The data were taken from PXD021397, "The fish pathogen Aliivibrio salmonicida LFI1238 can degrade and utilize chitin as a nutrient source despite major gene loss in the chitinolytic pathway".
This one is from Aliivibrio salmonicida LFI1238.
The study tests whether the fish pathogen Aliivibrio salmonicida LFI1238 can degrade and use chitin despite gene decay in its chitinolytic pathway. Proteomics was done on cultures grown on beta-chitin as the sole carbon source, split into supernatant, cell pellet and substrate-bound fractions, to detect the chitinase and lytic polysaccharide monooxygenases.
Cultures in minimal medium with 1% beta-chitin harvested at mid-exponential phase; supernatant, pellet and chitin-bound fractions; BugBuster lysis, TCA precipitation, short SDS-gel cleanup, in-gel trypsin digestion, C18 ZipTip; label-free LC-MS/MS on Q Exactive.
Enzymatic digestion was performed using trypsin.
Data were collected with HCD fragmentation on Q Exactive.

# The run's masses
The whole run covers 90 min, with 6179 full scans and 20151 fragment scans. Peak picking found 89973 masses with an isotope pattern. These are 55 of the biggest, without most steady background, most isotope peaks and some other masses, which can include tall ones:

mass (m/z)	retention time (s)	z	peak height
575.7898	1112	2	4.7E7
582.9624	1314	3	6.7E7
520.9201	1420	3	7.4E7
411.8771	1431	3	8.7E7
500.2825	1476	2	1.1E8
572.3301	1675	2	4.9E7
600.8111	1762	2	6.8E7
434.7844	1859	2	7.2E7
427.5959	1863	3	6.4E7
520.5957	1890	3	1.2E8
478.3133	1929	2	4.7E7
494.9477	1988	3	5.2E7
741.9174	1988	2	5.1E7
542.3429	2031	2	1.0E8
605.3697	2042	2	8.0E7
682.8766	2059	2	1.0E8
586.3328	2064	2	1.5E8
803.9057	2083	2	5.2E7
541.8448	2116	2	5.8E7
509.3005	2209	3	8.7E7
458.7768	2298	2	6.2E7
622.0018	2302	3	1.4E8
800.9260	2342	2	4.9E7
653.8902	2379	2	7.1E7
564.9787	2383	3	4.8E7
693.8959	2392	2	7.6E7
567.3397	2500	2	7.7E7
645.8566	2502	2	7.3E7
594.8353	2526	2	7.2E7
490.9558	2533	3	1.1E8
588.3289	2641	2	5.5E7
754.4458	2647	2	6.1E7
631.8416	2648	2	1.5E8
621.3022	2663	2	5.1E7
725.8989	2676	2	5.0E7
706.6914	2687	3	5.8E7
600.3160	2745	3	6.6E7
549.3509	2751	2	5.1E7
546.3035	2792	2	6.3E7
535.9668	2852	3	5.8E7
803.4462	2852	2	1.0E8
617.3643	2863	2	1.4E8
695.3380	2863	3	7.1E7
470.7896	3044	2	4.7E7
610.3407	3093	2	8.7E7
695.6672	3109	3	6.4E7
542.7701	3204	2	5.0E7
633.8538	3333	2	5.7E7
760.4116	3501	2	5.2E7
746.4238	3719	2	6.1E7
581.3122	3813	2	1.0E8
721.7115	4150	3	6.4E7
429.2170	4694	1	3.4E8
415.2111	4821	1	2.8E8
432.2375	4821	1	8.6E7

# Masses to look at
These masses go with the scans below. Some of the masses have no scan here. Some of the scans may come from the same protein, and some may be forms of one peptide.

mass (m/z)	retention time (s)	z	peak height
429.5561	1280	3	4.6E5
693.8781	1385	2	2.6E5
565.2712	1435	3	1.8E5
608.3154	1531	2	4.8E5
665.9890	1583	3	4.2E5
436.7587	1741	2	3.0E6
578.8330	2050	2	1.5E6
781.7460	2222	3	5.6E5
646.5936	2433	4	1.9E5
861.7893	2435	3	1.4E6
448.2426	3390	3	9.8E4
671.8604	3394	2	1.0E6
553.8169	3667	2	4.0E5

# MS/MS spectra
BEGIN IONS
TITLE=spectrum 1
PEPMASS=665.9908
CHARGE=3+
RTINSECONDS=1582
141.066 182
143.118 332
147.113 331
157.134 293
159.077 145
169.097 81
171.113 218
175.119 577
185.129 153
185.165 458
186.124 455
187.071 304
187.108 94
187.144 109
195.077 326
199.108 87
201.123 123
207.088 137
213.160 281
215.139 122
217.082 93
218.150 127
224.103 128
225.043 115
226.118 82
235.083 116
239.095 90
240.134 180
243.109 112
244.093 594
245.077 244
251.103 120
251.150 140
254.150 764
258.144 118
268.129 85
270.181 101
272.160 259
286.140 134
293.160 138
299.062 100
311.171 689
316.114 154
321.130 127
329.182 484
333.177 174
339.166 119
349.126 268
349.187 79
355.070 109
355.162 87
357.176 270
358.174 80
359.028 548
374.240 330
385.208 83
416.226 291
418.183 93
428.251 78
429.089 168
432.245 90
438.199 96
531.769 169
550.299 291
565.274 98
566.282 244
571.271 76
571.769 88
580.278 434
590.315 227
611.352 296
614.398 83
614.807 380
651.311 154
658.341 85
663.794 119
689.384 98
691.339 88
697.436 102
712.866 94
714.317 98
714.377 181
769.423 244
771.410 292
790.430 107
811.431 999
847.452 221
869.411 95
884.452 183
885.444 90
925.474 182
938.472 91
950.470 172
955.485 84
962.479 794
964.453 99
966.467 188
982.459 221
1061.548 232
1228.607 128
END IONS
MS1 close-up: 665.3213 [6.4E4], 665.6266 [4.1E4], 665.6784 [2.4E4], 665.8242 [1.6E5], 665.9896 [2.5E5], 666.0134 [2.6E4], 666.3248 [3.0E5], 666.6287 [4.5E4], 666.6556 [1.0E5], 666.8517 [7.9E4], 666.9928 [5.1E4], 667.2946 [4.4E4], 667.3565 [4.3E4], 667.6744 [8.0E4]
Peak annotations: none made
Candidates: no reliable match

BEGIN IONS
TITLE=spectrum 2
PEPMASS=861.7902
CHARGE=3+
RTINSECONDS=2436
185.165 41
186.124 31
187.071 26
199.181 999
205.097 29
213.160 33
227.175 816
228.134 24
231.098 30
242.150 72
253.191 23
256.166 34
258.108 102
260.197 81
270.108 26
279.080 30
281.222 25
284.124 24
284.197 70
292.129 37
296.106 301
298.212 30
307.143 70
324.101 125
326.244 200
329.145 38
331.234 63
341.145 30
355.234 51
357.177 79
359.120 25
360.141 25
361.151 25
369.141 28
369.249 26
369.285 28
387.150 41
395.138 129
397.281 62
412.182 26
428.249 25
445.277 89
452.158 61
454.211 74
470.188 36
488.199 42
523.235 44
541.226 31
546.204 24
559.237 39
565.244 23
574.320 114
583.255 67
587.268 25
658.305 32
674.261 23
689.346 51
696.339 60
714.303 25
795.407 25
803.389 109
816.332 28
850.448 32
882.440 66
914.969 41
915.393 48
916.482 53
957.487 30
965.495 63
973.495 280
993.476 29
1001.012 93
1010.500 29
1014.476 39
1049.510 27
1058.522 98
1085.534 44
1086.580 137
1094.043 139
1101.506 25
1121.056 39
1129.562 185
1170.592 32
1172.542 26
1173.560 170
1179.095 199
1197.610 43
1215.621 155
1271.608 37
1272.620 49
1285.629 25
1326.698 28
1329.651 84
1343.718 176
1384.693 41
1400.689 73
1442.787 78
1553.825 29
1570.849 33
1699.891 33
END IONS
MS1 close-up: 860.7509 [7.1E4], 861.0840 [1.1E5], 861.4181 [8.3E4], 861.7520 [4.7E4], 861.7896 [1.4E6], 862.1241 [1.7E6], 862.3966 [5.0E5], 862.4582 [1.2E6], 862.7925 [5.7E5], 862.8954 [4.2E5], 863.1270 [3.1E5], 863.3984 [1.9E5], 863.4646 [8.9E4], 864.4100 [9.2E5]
Peak annotations: {"260.197": "y2 +LK", "331.234": "y3 +A", "445.277": "y4 +N", "574.320": "y5 +E", "689.346": "y6 +D", "803.389": "y7 +N", "916.482": "y8 +L", "973.495": "y9 +G", "1086.580": "y10 +L", "1215.621": "y11 +E", "1343.718": "y12 +K", "1442.787": "y13 +V", "1570.849": "y14 +Q", "1699.891": "y15 +E", "850.448": "y15^2+", "914.969": "y16^2+ +E", "965.495": "y17^2+ +T", "1001.012": "y18^2+ +A", "1058.522": "y19^2+ +D", "1094.043": "y20^2+ +A", "1129.562": "y21^2+ +A", "1179.095": "y22^2+ +V", "227.175": "b2 +LI", "326.244": "b3 +V", "397.281": "b4 +A", "428.249": "y4-17", "1197.610": "y11-18", "1326.698": "y12-17", "1553.825": "y14-17", "1049.510": "y19-18^2+", "1085.534": "y20-17^2+", "1121.056": "y21-17^2+", "1170.592": "y22-17^2+", "199.181": "a2", "369.285": "a4", "185.165": "internal-IV-28", "187.071": "internal-AD", "213.160": "internal-IV", "228.134": "internal-QV", "231.098": "internal-TE", "242.150": "internal-VAA", "258.108": "internal-EQ", "284.197": "internal-IVA", "329.145": "internal-AADA", "355.234": "internal-IVAA", "357.177": "internal-EQV", "359.120": "internal-NDE", "360.141": "internal-TEE", "369.141": "internal-EEQ-18", "387.150": "internal-EEQ", "488.199": "internal-TEEQ"}
Candidates: {"LIVAADATEEQVKELGLNDENALK": "almost certain"}
Source protein: Leucine--tRNA ligase (leuS, B6EIN2)
Probably co-isolated: C[Carbamidomethyl]YAGVYQSVIEFC[Carbamidomethyl]K, charge 2, m/z 862.40; its peaks: y2 307.143, b2 324.101, b3 395.138, b4 452.158, y3 454.211, y4 583.255, y5 696.339, y6 795.407, y7 882.440, y8 1010.500, y9 1173.560, y11 1329.651, y12 1400.689

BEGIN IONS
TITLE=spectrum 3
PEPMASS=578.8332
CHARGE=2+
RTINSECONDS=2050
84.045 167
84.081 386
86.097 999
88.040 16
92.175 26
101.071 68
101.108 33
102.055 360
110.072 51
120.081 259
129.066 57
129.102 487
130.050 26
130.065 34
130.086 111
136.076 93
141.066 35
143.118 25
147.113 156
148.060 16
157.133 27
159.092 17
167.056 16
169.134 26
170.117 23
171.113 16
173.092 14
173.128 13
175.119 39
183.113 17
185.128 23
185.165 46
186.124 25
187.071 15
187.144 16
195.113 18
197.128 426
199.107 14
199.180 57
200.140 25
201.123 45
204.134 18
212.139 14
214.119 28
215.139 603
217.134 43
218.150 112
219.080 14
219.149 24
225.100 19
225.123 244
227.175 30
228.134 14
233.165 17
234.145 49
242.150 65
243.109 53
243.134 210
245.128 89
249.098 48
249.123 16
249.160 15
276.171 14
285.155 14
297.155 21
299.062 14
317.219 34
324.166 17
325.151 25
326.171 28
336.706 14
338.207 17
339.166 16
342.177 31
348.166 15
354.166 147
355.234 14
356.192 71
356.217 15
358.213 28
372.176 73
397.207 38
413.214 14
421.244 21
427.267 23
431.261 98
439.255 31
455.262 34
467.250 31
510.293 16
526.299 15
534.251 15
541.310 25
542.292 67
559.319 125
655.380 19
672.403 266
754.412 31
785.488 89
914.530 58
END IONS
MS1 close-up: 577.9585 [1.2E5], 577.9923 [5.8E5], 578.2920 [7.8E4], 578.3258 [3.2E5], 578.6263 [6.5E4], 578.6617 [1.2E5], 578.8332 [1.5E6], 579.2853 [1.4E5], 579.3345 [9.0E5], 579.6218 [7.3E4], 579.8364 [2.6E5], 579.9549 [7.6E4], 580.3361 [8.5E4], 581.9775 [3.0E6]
Peak annotations: {"147.113": "y1 +K", "218.150": "y2 +A", "317.219": "y3 +V", "431.261": "y4 +N", "559.319": "y5 +Q", "672.403": "y6 +L", "336.706": "y6^2+", "785.488": "y7 +I", "914.530": "y8 +E", "243.134": "b2 +EL", "372.176": "b3 +E", "129.102": "y1-18", "130.086": "y1-17", "200.140": "y2-18", "201.123": "y2-17", "542.292": "y5-17", "655.380": "y6-17", "225.123": "b2-18", "354.166": "b3-18", "467.250": "b4-18", "102.055": "a1", "215.139": "a2", "143.118": "internal-VA-28", "171.113": "internal-VA", "186.124": "internal-NV-28", "199.180": "internal-IL-28", "214.119": "internal-NV", "227.175": "internal-IL", "242.150": "internal-LQ", "243.109": "internal-QN", "285.155": "internal-NVA", "338.207": "internal-LEI-18", "342.177": "internal-QNV", "355.234": "internal-ILQ", "356.192": "internal-LQN", "356.217": "internal-LEI", "413.214": "internal-QNVA", "455.262": "internal-LQNV", "84.045": "E-18 immonium", "84.081": "K-17 immonium", "86.097": "L/I immonium", "101.071": "Q immonium", "101.108": "K immonium"}
Candidates: {"ELEILQNVAK": "almost certain"}
Source protein: Nitrate/nitrite response regulator protein NarP (narP, B6EJS3)

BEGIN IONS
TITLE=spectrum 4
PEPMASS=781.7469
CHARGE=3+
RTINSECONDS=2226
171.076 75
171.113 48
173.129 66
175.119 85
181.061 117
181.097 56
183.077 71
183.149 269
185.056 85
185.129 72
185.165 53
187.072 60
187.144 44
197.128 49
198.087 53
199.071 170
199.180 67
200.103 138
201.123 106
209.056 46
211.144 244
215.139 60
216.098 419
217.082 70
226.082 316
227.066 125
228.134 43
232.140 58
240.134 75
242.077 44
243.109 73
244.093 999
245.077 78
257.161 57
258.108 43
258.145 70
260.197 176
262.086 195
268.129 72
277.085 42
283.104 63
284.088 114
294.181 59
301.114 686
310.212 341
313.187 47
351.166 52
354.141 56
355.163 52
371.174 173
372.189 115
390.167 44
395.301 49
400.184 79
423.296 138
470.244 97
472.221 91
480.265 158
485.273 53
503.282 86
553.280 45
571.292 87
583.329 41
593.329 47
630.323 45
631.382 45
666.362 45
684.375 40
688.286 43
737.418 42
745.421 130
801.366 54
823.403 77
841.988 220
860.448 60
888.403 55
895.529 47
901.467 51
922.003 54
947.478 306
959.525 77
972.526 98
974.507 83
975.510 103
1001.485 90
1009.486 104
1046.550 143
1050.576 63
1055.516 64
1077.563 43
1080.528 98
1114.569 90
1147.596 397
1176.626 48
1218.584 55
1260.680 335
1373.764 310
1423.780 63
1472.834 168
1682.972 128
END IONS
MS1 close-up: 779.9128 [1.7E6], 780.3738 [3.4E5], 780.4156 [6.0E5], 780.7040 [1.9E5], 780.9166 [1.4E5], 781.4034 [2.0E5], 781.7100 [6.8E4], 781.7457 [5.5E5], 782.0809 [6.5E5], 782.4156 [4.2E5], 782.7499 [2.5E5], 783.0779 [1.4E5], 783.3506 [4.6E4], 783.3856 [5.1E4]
Peak annotations: {"260.197": "y2 +IK", "503.282": "y4 +QD", "631.382": "y5 +K", "745.421": "y6 +N", "860.448": "y7 +D", "947.478": "y8 +S", "1046.550": "y9 +V", "1147.596": "y10 +T", "1260.680": "y11 +L", "1373.764": "y12 +I", "1472.834": "y13 +V", "1682.972": "y15 +PI", "841.988": "y15^2+", "922.003": "y16^2+ +C[Carbamidomethyl]", "972.526": "y17^2+ +T", "1050.576": "y19^2+ +GV", "244.093": "b2 +NE", "301.114": "b3 +G", "400.184": "b4 +V", "485.273": "y4-18", "226.082": "b2-18", "227.066": "b2-17", "283.104": "b3-18", "284.088": "b3-17", "216.098": "a2", "372.189": "a4", "173.129": "internal-VT-28", "183.149": "internal-PI-28", "187.072": "internal-EG", "187.144": "internal-LT-28", "197.128": "internal-LT-18", "201.123": "internal-VT", "211.144": "internal-PI", "215.139": "internal-LT", "240.134": "internal-GVT-18", "257.161": "internal-KQ", "258.145": "internal-GVT", "262.086": "internal-TC[Carbamidomethyl]", "310.212": "internal-PIV", "371.174": "internal-C[Carbamidomethyl]PI", "423.296": "internal-PIVI", "470.244": "internal-C[Carbamidomethyl]PIV", "472.221": "internal-TC[Carbamidomethyl]PI"}
Candidates: {"NEGVTC[Carbamidomethyl]PIVILTVSDNKQDIK": "almost certain"}
Source protein: Nitrate/nitrite response regulator protein NarP (narP, B6EJS3)

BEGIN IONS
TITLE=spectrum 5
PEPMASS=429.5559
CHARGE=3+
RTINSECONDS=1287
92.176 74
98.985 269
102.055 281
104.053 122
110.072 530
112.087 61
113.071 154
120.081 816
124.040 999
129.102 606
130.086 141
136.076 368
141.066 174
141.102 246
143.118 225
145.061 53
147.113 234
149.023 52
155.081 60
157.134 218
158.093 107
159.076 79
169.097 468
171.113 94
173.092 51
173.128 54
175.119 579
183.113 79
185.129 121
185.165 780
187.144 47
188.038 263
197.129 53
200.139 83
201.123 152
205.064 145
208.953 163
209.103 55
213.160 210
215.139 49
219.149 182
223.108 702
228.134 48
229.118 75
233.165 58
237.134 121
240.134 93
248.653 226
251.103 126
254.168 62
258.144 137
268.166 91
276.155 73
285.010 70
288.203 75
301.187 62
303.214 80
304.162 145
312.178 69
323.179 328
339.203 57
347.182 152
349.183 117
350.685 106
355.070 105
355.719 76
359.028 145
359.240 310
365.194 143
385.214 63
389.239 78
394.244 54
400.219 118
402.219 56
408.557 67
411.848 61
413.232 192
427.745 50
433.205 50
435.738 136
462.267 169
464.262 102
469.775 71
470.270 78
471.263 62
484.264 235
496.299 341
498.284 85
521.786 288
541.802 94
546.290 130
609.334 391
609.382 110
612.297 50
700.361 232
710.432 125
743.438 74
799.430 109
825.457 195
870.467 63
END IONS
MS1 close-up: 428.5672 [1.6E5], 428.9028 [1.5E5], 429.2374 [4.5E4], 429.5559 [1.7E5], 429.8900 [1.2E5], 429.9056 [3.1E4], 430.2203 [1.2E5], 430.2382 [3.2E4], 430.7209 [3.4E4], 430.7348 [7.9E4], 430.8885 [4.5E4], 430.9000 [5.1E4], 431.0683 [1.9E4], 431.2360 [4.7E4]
Peak annotations: {"175.119": "y1 +R", "288.203": "y2 +L", "359.240": "y3 +A", "496.299": "y4 +H", "248.653": "y4^2+", "609.382": "y5 +L", "710.432": "y6 +T", "355.719": "y6^2+", "825.457": "y7 +D", "413.232": "y7^2+", "469.775": "y8^2+ +L", "498.284": "y9^2+ +G", "541.802": "y10^2+ +S", "205.064": "b2 +GM[Oxidation]", "158.093": "y1-17", "141.066": "b2-64", "104.053": "M immonium", "110.072": "H immonium", "112.087": "R-17 immonium"}
Candidates: {"GM[Oxidation]SGLDTLHALR": "almost certain"}
Source protein: Nitrate/nitrite response regulator protein NarP (narP, B6EJS3)

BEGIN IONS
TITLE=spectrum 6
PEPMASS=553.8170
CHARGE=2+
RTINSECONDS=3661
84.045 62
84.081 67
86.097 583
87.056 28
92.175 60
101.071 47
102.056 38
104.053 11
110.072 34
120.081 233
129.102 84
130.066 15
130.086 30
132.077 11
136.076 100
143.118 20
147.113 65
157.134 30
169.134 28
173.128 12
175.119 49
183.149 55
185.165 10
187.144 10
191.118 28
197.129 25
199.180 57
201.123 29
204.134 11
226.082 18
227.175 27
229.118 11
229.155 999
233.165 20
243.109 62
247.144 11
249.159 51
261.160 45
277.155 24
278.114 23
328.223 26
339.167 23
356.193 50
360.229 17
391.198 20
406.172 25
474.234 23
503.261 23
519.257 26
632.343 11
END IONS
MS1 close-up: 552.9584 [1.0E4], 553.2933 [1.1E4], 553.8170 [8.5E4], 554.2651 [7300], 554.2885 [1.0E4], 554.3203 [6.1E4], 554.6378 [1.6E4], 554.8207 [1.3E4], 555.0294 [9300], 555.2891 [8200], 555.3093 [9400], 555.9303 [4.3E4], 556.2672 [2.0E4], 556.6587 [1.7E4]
Peak annotations: {"229.155": "y2 +PI", "328.223": "y3 +V", "277.155": "b2 +LY", "391.198": "b3 +N", "519.257": "b4 +Q", "632.343": "b5 +L", "249.159": "a2", "169.134": "internal-VP-28", "197.129": "internal-VP", "233.165": "internal-LF-28", "243.109": "internal-NQ", "247.144": "internal-FV", "261.160": "internal-LF", "278.114": "internal-YN", "356.193": "internal-NQL", "360.229": "internal-LFV", "406.172": "internal-YNQ", "503.261": "internal-NQLF", "84.045": "Q-17 immonium", "86.097": "L/I immonium", "87.056": "N immonium", "101.071": "Q immonium", "120.081": "F immonium", "136.076": "Y immonium"}
Candidates: {"LYNQLFVPI": "almost certain"}
Source protein: Deoxyguanosinetriphosphate triphosphohydrolase-like protein (VSAL_I1091, B6EJ48)

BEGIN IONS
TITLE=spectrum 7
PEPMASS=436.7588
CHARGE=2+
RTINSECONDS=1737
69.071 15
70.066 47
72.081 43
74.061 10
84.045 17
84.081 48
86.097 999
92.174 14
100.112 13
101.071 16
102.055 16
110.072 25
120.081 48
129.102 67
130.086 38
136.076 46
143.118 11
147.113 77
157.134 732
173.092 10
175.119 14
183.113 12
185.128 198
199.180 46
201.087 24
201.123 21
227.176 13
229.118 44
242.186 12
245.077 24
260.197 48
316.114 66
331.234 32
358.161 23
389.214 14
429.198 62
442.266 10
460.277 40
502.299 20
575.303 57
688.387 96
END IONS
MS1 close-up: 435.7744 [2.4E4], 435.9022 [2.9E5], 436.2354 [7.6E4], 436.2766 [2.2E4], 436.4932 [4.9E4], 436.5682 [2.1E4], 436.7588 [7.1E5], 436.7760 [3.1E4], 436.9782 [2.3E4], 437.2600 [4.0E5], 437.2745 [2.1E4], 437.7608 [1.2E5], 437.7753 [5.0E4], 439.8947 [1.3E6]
Peak annotations: {"147.113": "y1 +K", "260.197": "y2 +L", "331.234": "y3 +A", "460.277": "y4 +E", "575.303": "y5 +D", "688.387": "y6 +L", "185.128": "b2 +AL", "129.102": "y1-18", "130.086": "y1-17", "242.186": "y2-18", "442.266": "y4-18", "157.134": "a2", "173.092": "internal-EA-28", "199.180": "internal-LL-28", "201.087": "internal-EA", "201.123": "internal-LD-28", "227.176": "internal-LL", "229.118": "internal-LD", "245.077": "internal-DE", "316.114": "internal-DEA", "358.161": "internal-LDE", "429.198": "internal-LDEA", "84.045": "E-18 immonium", "84.081": "K-17 immonium", "86.097": "L/I immonium", "102.055": "E immonium"}
Candidates: {"ALLDEALK": "almost certain"}
Source protein: Leucine--tRNA ligase (leuS, B6EIN2)

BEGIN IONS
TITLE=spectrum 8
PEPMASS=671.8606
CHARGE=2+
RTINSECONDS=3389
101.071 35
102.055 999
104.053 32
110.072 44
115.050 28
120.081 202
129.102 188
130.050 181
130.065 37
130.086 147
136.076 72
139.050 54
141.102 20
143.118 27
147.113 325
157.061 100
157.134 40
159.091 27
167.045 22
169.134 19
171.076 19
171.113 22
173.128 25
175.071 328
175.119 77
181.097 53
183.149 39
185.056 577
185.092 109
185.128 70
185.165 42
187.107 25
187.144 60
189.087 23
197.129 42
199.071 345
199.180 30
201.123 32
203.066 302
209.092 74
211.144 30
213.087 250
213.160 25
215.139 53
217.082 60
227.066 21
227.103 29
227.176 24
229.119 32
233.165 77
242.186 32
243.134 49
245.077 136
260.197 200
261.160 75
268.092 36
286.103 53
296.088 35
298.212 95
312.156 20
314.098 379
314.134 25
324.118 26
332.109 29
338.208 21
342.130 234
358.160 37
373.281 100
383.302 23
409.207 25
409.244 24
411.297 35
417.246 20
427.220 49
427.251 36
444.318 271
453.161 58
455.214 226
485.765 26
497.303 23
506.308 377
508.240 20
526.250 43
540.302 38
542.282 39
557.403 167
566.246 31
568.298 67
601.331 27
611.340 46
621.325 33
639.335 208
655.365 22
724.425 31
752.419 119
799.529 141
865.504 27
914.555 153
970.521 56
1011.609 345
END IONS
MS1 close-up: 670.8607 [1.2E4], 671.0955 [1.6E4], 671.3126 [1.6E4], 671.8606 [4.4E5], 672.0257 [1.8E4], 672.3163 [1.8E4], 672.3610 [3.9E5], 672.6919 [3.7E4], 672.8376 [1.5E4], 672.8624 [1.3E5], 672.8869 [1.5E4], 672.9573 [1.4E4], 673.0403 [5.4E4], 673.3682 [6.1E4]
Peak annotations: {"147.113": "y1 +K", "260.197": "y2 +L", "373.281": "y3 +L", "444.318": "y4 +A", "557.403": "y5 +I", "799.529": "y7 +EL", "914.555": "y8 +D", "1011.609": "y9 +P", "506.308": "y9^2+", "203.066": "b2 +DS", "332.109": "b3 +E", "129.102": "y1-18", "130.086": "y1-17", "242.186": "y2-18", "497.303": "y9-18^2+", "185.056": "b2-18", "314.098": "b3-18", "175.071": "a2", "298.212": "internal-LIA", "314.134": "internal-SEP", "324.118": "internal-EPD-18", "342.130": "internal-EPD", "358.160": "internal-DEL", "411.297": "internal-LIAL", "455.214": "internal-PDEL", "568.298": "internal-PDELI", "639.335": "internal-PDELIA", "102.055": "E immonium"}
Candidates: {"DSEPDELIALLK": "almost certain"}
Source protein: Nitrate/nitrite response regulator protein NarP (narP, B6EJS3)

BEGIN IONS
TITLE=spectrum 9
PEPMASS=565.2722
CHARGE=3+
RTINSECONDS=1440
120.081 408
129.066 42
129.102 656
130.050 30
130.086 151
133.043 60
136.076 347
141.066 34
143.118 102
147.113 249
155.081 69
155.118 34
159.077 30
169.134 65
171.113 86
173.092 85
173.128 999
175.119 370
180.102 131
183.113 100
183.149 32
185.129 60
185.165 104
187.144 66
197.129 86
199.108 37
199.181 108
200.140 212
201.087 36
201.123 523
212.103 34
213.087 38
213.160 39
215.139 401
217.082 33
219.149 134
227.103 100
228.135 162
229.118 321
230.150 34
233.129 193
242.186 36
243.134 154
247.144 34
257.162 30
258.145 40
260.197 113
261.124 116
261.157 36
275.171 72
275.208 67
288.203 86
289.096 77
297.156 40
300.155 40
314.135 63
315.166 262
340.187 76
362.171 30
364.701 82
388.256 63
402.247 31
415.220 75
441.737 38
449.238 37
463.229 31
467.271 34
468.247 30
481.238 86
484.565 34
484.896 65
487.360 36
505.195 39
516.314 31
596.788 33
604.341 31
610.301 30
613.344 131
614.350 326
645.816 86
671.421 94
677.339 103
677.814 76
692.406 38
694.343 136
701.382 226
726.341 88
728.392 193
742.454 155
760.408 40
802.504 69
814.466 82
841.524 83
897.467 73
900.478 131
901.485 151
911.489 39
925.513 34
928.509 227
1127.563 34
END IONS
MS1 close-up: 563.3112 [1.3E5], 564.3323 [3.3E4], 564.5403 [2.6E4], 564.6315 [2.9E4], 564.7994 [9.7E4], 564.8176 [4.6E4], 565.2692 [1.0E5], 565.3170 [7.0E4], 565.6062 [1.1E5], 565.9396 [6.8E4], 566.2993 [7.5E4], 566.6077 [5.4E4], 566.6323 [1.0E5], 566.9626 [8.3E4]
Peak annotations: {"175.119": "y1 +R", "677.339": "y6", "481.238": "y8^2+ +HF", "677.814": "y11^2+ +YTE", "726.341": "y12^2+ +P", "484.565": "y12^3+", "243.134": "b2 +LE", "340.187": "b3 +P", "613.344": "y6-64", "760.408": "y7-64", "897.467": "y8-64", "449.238": "y8-64^2+", "1127.563": "y10-64", "645.816": "y11-64^2+", "694.343": "y12-64^2+", "215.139": "a2", "120.081": "F immonium", "136.076": "Y immonium"}
Candidates: {"LEPYTEHFGM[Oxidation]NLAR": "highly likely"}
Source protein: Deoxyguanosinetriphosphate triphosphohydrolase-like protein (VSAL_I1091, B6EJ48)

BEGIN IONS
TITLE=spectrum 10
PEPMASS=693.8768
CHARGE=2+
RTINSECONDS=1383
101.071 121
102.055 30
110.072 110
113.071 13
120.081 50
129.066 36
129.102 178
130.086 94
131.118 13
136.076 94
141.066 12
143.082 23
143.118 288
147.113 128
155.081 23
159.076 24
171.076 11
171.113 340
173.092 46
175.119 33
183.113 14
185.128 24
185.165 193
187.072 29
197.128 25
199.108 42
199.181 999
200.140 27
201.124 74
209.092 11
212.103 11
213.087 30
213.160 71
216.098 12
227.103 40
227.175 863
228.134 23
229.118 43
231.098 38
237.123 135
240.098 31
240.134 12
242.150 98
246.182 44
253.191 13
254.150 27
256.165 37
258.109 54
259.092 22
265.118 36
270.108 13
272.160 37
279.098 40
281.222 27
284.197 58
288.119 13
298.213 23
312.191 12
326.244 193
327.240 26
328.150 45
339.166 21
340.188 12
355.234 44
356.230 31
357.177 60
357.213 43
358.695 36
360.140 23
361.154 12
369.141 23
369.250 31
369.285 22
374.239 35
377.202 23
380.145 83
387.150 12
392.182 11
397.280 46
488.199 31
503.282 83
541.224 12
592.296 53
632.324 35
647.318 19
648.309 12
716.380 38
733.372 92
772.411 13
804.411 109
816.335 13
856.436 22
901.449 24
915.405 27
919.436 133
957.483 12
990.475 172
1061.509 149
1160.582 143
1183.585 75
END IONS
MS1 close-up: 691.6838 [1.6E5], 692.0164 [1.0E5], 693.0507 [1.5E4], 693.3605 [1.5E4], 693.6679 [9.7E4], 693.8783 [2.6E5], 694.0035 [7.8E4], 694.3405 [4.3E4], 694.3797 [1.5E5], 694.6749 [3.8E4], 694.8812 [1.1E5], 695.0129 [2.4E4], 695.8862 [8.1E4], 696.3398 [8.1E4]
Against scan 2, this peptide measures about 1196.61 Da lighter. The peaks in common include scan 2's b2, b3 and b4. Shifted by that mass: that scan's y12 to 147.113 (y1 here), y13 to 246.182 (y2 here), y14 to 374.239 (y3 here), y15 to 503.282 (y4 here).
Peak annotations: {"147.113": "y1 +K", "246.182": "y2 +V", "374.239": "y3 +Q", "503.282": "y4 +E", "632.324": "y5 +E", "733.372": "y6 +T", "804.411": "y7 +A", "919.436": "y8 +D", "990.475": "y9 +A", "1061.509": "y10 +A", "1160.582": "y11 +V", "227.175": "b2 +LI", "326.244": "b3 +V", "397.280": "b4 +A", "129.102": "y1-18", "130.086": "y1-17", "356.230": "y3-18", "357.213": "y3-17", "199.181": "a2", "369.285": "a4", "143.082": "internal-AA", "143.118": "internal-VA-28", "155.081": "internal-AT-18", "159.076": "internal-AD-28", "171.113": "internal-VA", "173.092": "internal-AT", "185.165": "internal-IV-28", "187.072": "internal-AD", "200.140": "internal-QV-28", "213.087": "internal-TE-18", "213.160": "internal-IV", "228.134": "internal-QV", "231.098": "internal-TE", "240.098": "internal-EQ-18", "242.150": "internal-VAA", "258.109": "internal-EQ", "259.092": "internal-EE", "270.108": "internal-DAT-18", "284.197": "internal-IVA", "288.119": "internal-DAT", "339.166": "internal-EQV-18", "355.234": "internal-IVAA", "357.177": "internal-EQV", "360.140": "internal-TEE", "369.141": "internal-EEQ-18", "387.150": "internal-EEQ", "488.199": "internal-TEEQ", "101.071": "Q immonium", "102.055": "E immonium"}
Candidates: {"LIVAADATEEQVK": "almost certain"}
Source protein: Leucine--tRNA ligase (leuS, B6EIN2)

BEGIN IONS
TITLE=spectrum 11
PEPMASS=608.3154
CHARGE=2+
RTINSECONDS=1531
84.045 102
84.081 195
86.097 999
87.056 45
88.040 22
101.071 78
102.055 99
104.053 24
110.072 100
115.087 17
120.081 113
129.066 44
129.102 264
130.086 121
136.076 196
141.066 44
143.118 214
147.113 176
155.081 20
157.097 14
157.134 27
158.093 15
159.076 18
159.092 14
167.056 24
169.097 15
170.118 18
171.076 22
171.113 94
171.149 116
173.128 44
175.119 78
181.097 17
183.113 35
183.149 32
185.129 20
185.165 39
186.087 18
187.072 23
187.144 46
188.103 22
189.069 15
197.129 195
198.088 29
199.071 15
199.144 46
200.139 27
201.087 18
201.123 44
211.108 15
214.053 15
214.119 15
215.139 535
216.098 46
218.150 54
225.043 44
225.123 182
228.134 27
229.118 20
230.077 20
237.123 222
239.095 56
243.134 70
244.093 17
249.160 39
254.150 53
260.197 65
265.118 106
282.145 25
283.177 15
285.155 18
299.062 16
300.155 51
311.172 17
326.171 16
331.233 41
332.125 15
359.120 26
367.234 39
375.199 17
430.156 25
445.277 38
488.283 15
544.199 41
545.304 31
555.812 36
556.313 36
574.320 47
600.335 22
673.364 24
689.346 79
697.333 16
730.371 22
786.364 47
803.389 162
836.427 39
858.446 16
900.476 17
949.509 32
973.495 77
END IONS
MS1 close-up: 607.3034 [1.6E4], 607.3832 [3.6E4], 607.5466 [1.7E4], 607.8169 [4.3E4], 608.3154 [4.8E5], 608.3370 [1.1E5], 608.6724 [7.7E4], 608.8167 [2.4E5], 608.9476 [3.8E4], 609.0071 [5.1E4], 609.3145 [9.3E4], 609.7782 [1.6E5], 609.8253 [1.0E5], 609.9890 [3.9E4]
Relative to scan 2, this peptide measures about 1367.73 Da lighter. Shared peaks include that scan's y2, y3, y4, y5, y6, y7 and y9.
Peak annotations: {"147.113": "y1 +K", "260.197": "y2 +L", "331.233": "y3 +A", "445.277": "y4 +N", "574.320": "y5 +E", "689.346": "y6 +D", "803.389": "y7 +N", "973.495": "y9 +GL", "243.134": "b2 +EL", "300.155": "b3 +G", "129.102": "y1-18", "130.086": "y1-17", "556.313": "y5-18", "786.364": "y7-17", "225.123": "b2-18", "282.145": "b3-18", "102.055": "a1", "215.139": "a2", "143.118": "internal-LG-28", "157.134": "internal-AL-28", "158.093": "internal-NA-28", "171.113": "internal-LG", "185.129": "internal-AL", "186.087": "internal-NA", "200.139": "internal-LN-28", "216.098": "internal-EN-28", "228.134": "internal-LN", "230.077": "internal-ND", "244.093": "internal-EN", "285.155": "internal-GLN", "359.120": "internal-NDE", "430.156": "internal-DENA", "84.045": "E-18 immonium", "84.081": "K-17 immonium", "86.097": "L/I immonium", "87.056": "N immonium", "88.040": "D immonium"}
Candidates: {"ELGLNDENALK": "almost certain"}
Source protein: Leucine--tRNA ligase (leuS, B6EIN2)

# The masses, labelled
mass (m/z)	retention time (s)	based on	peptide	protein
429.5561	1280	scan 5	GM[Oxidation]SGLDTLHALR	narP
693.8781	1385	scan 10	LIVAADATEEQVK	leuS
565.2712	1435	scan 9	LEPYTEHFGM[Oxidation]NLAR	VSAL_I1091
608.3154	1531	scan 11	ELGLNDENALK	leuS
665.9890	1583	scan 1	no label	-
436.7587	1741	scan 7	ALLDEALK	leuS
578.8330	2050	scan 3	ELEILQNVAK	narP
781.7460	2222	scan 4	NEGVTC[Carbamidomethyl]PIVILTVSDNKQDIK	narP
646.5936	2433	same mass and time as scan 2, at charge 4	LIVAADATEEQVKELGLNDENALK	leuS
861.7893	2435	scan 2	LIVAADATEEQVKELGLNDENALK	leuS
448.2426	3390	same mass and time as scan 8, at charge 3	DSEPDELIALLK	narP
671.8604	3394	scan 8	DSEPDELIALLK	narP
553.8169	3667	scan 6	LYNQLFVPI	VSAL_I1091

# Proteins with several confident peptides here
- Scans 2, 7, 10 and 11: 4 peptides of Leucine--tRNA ligase (leuS, B6EIN2). These scans cover residues 747-754 and 812-835 of its 858 residues.
- Scans 3, 4, 5 and 8: 4 peptides of Nitrate/nitrite response regulator protein NarP (narP, B6EJS3). These scans cover residues 59-91, 105-116 and 150-159 of its 203 residues.
- Scans 6 and 9: 2 peptides of Deoxyguanosinetriphosphate triphosphohydrolase-like protein (VSAL_I1091, B6EJ48). These scans cover residues 147-160 and 440-448 of its 448 residues.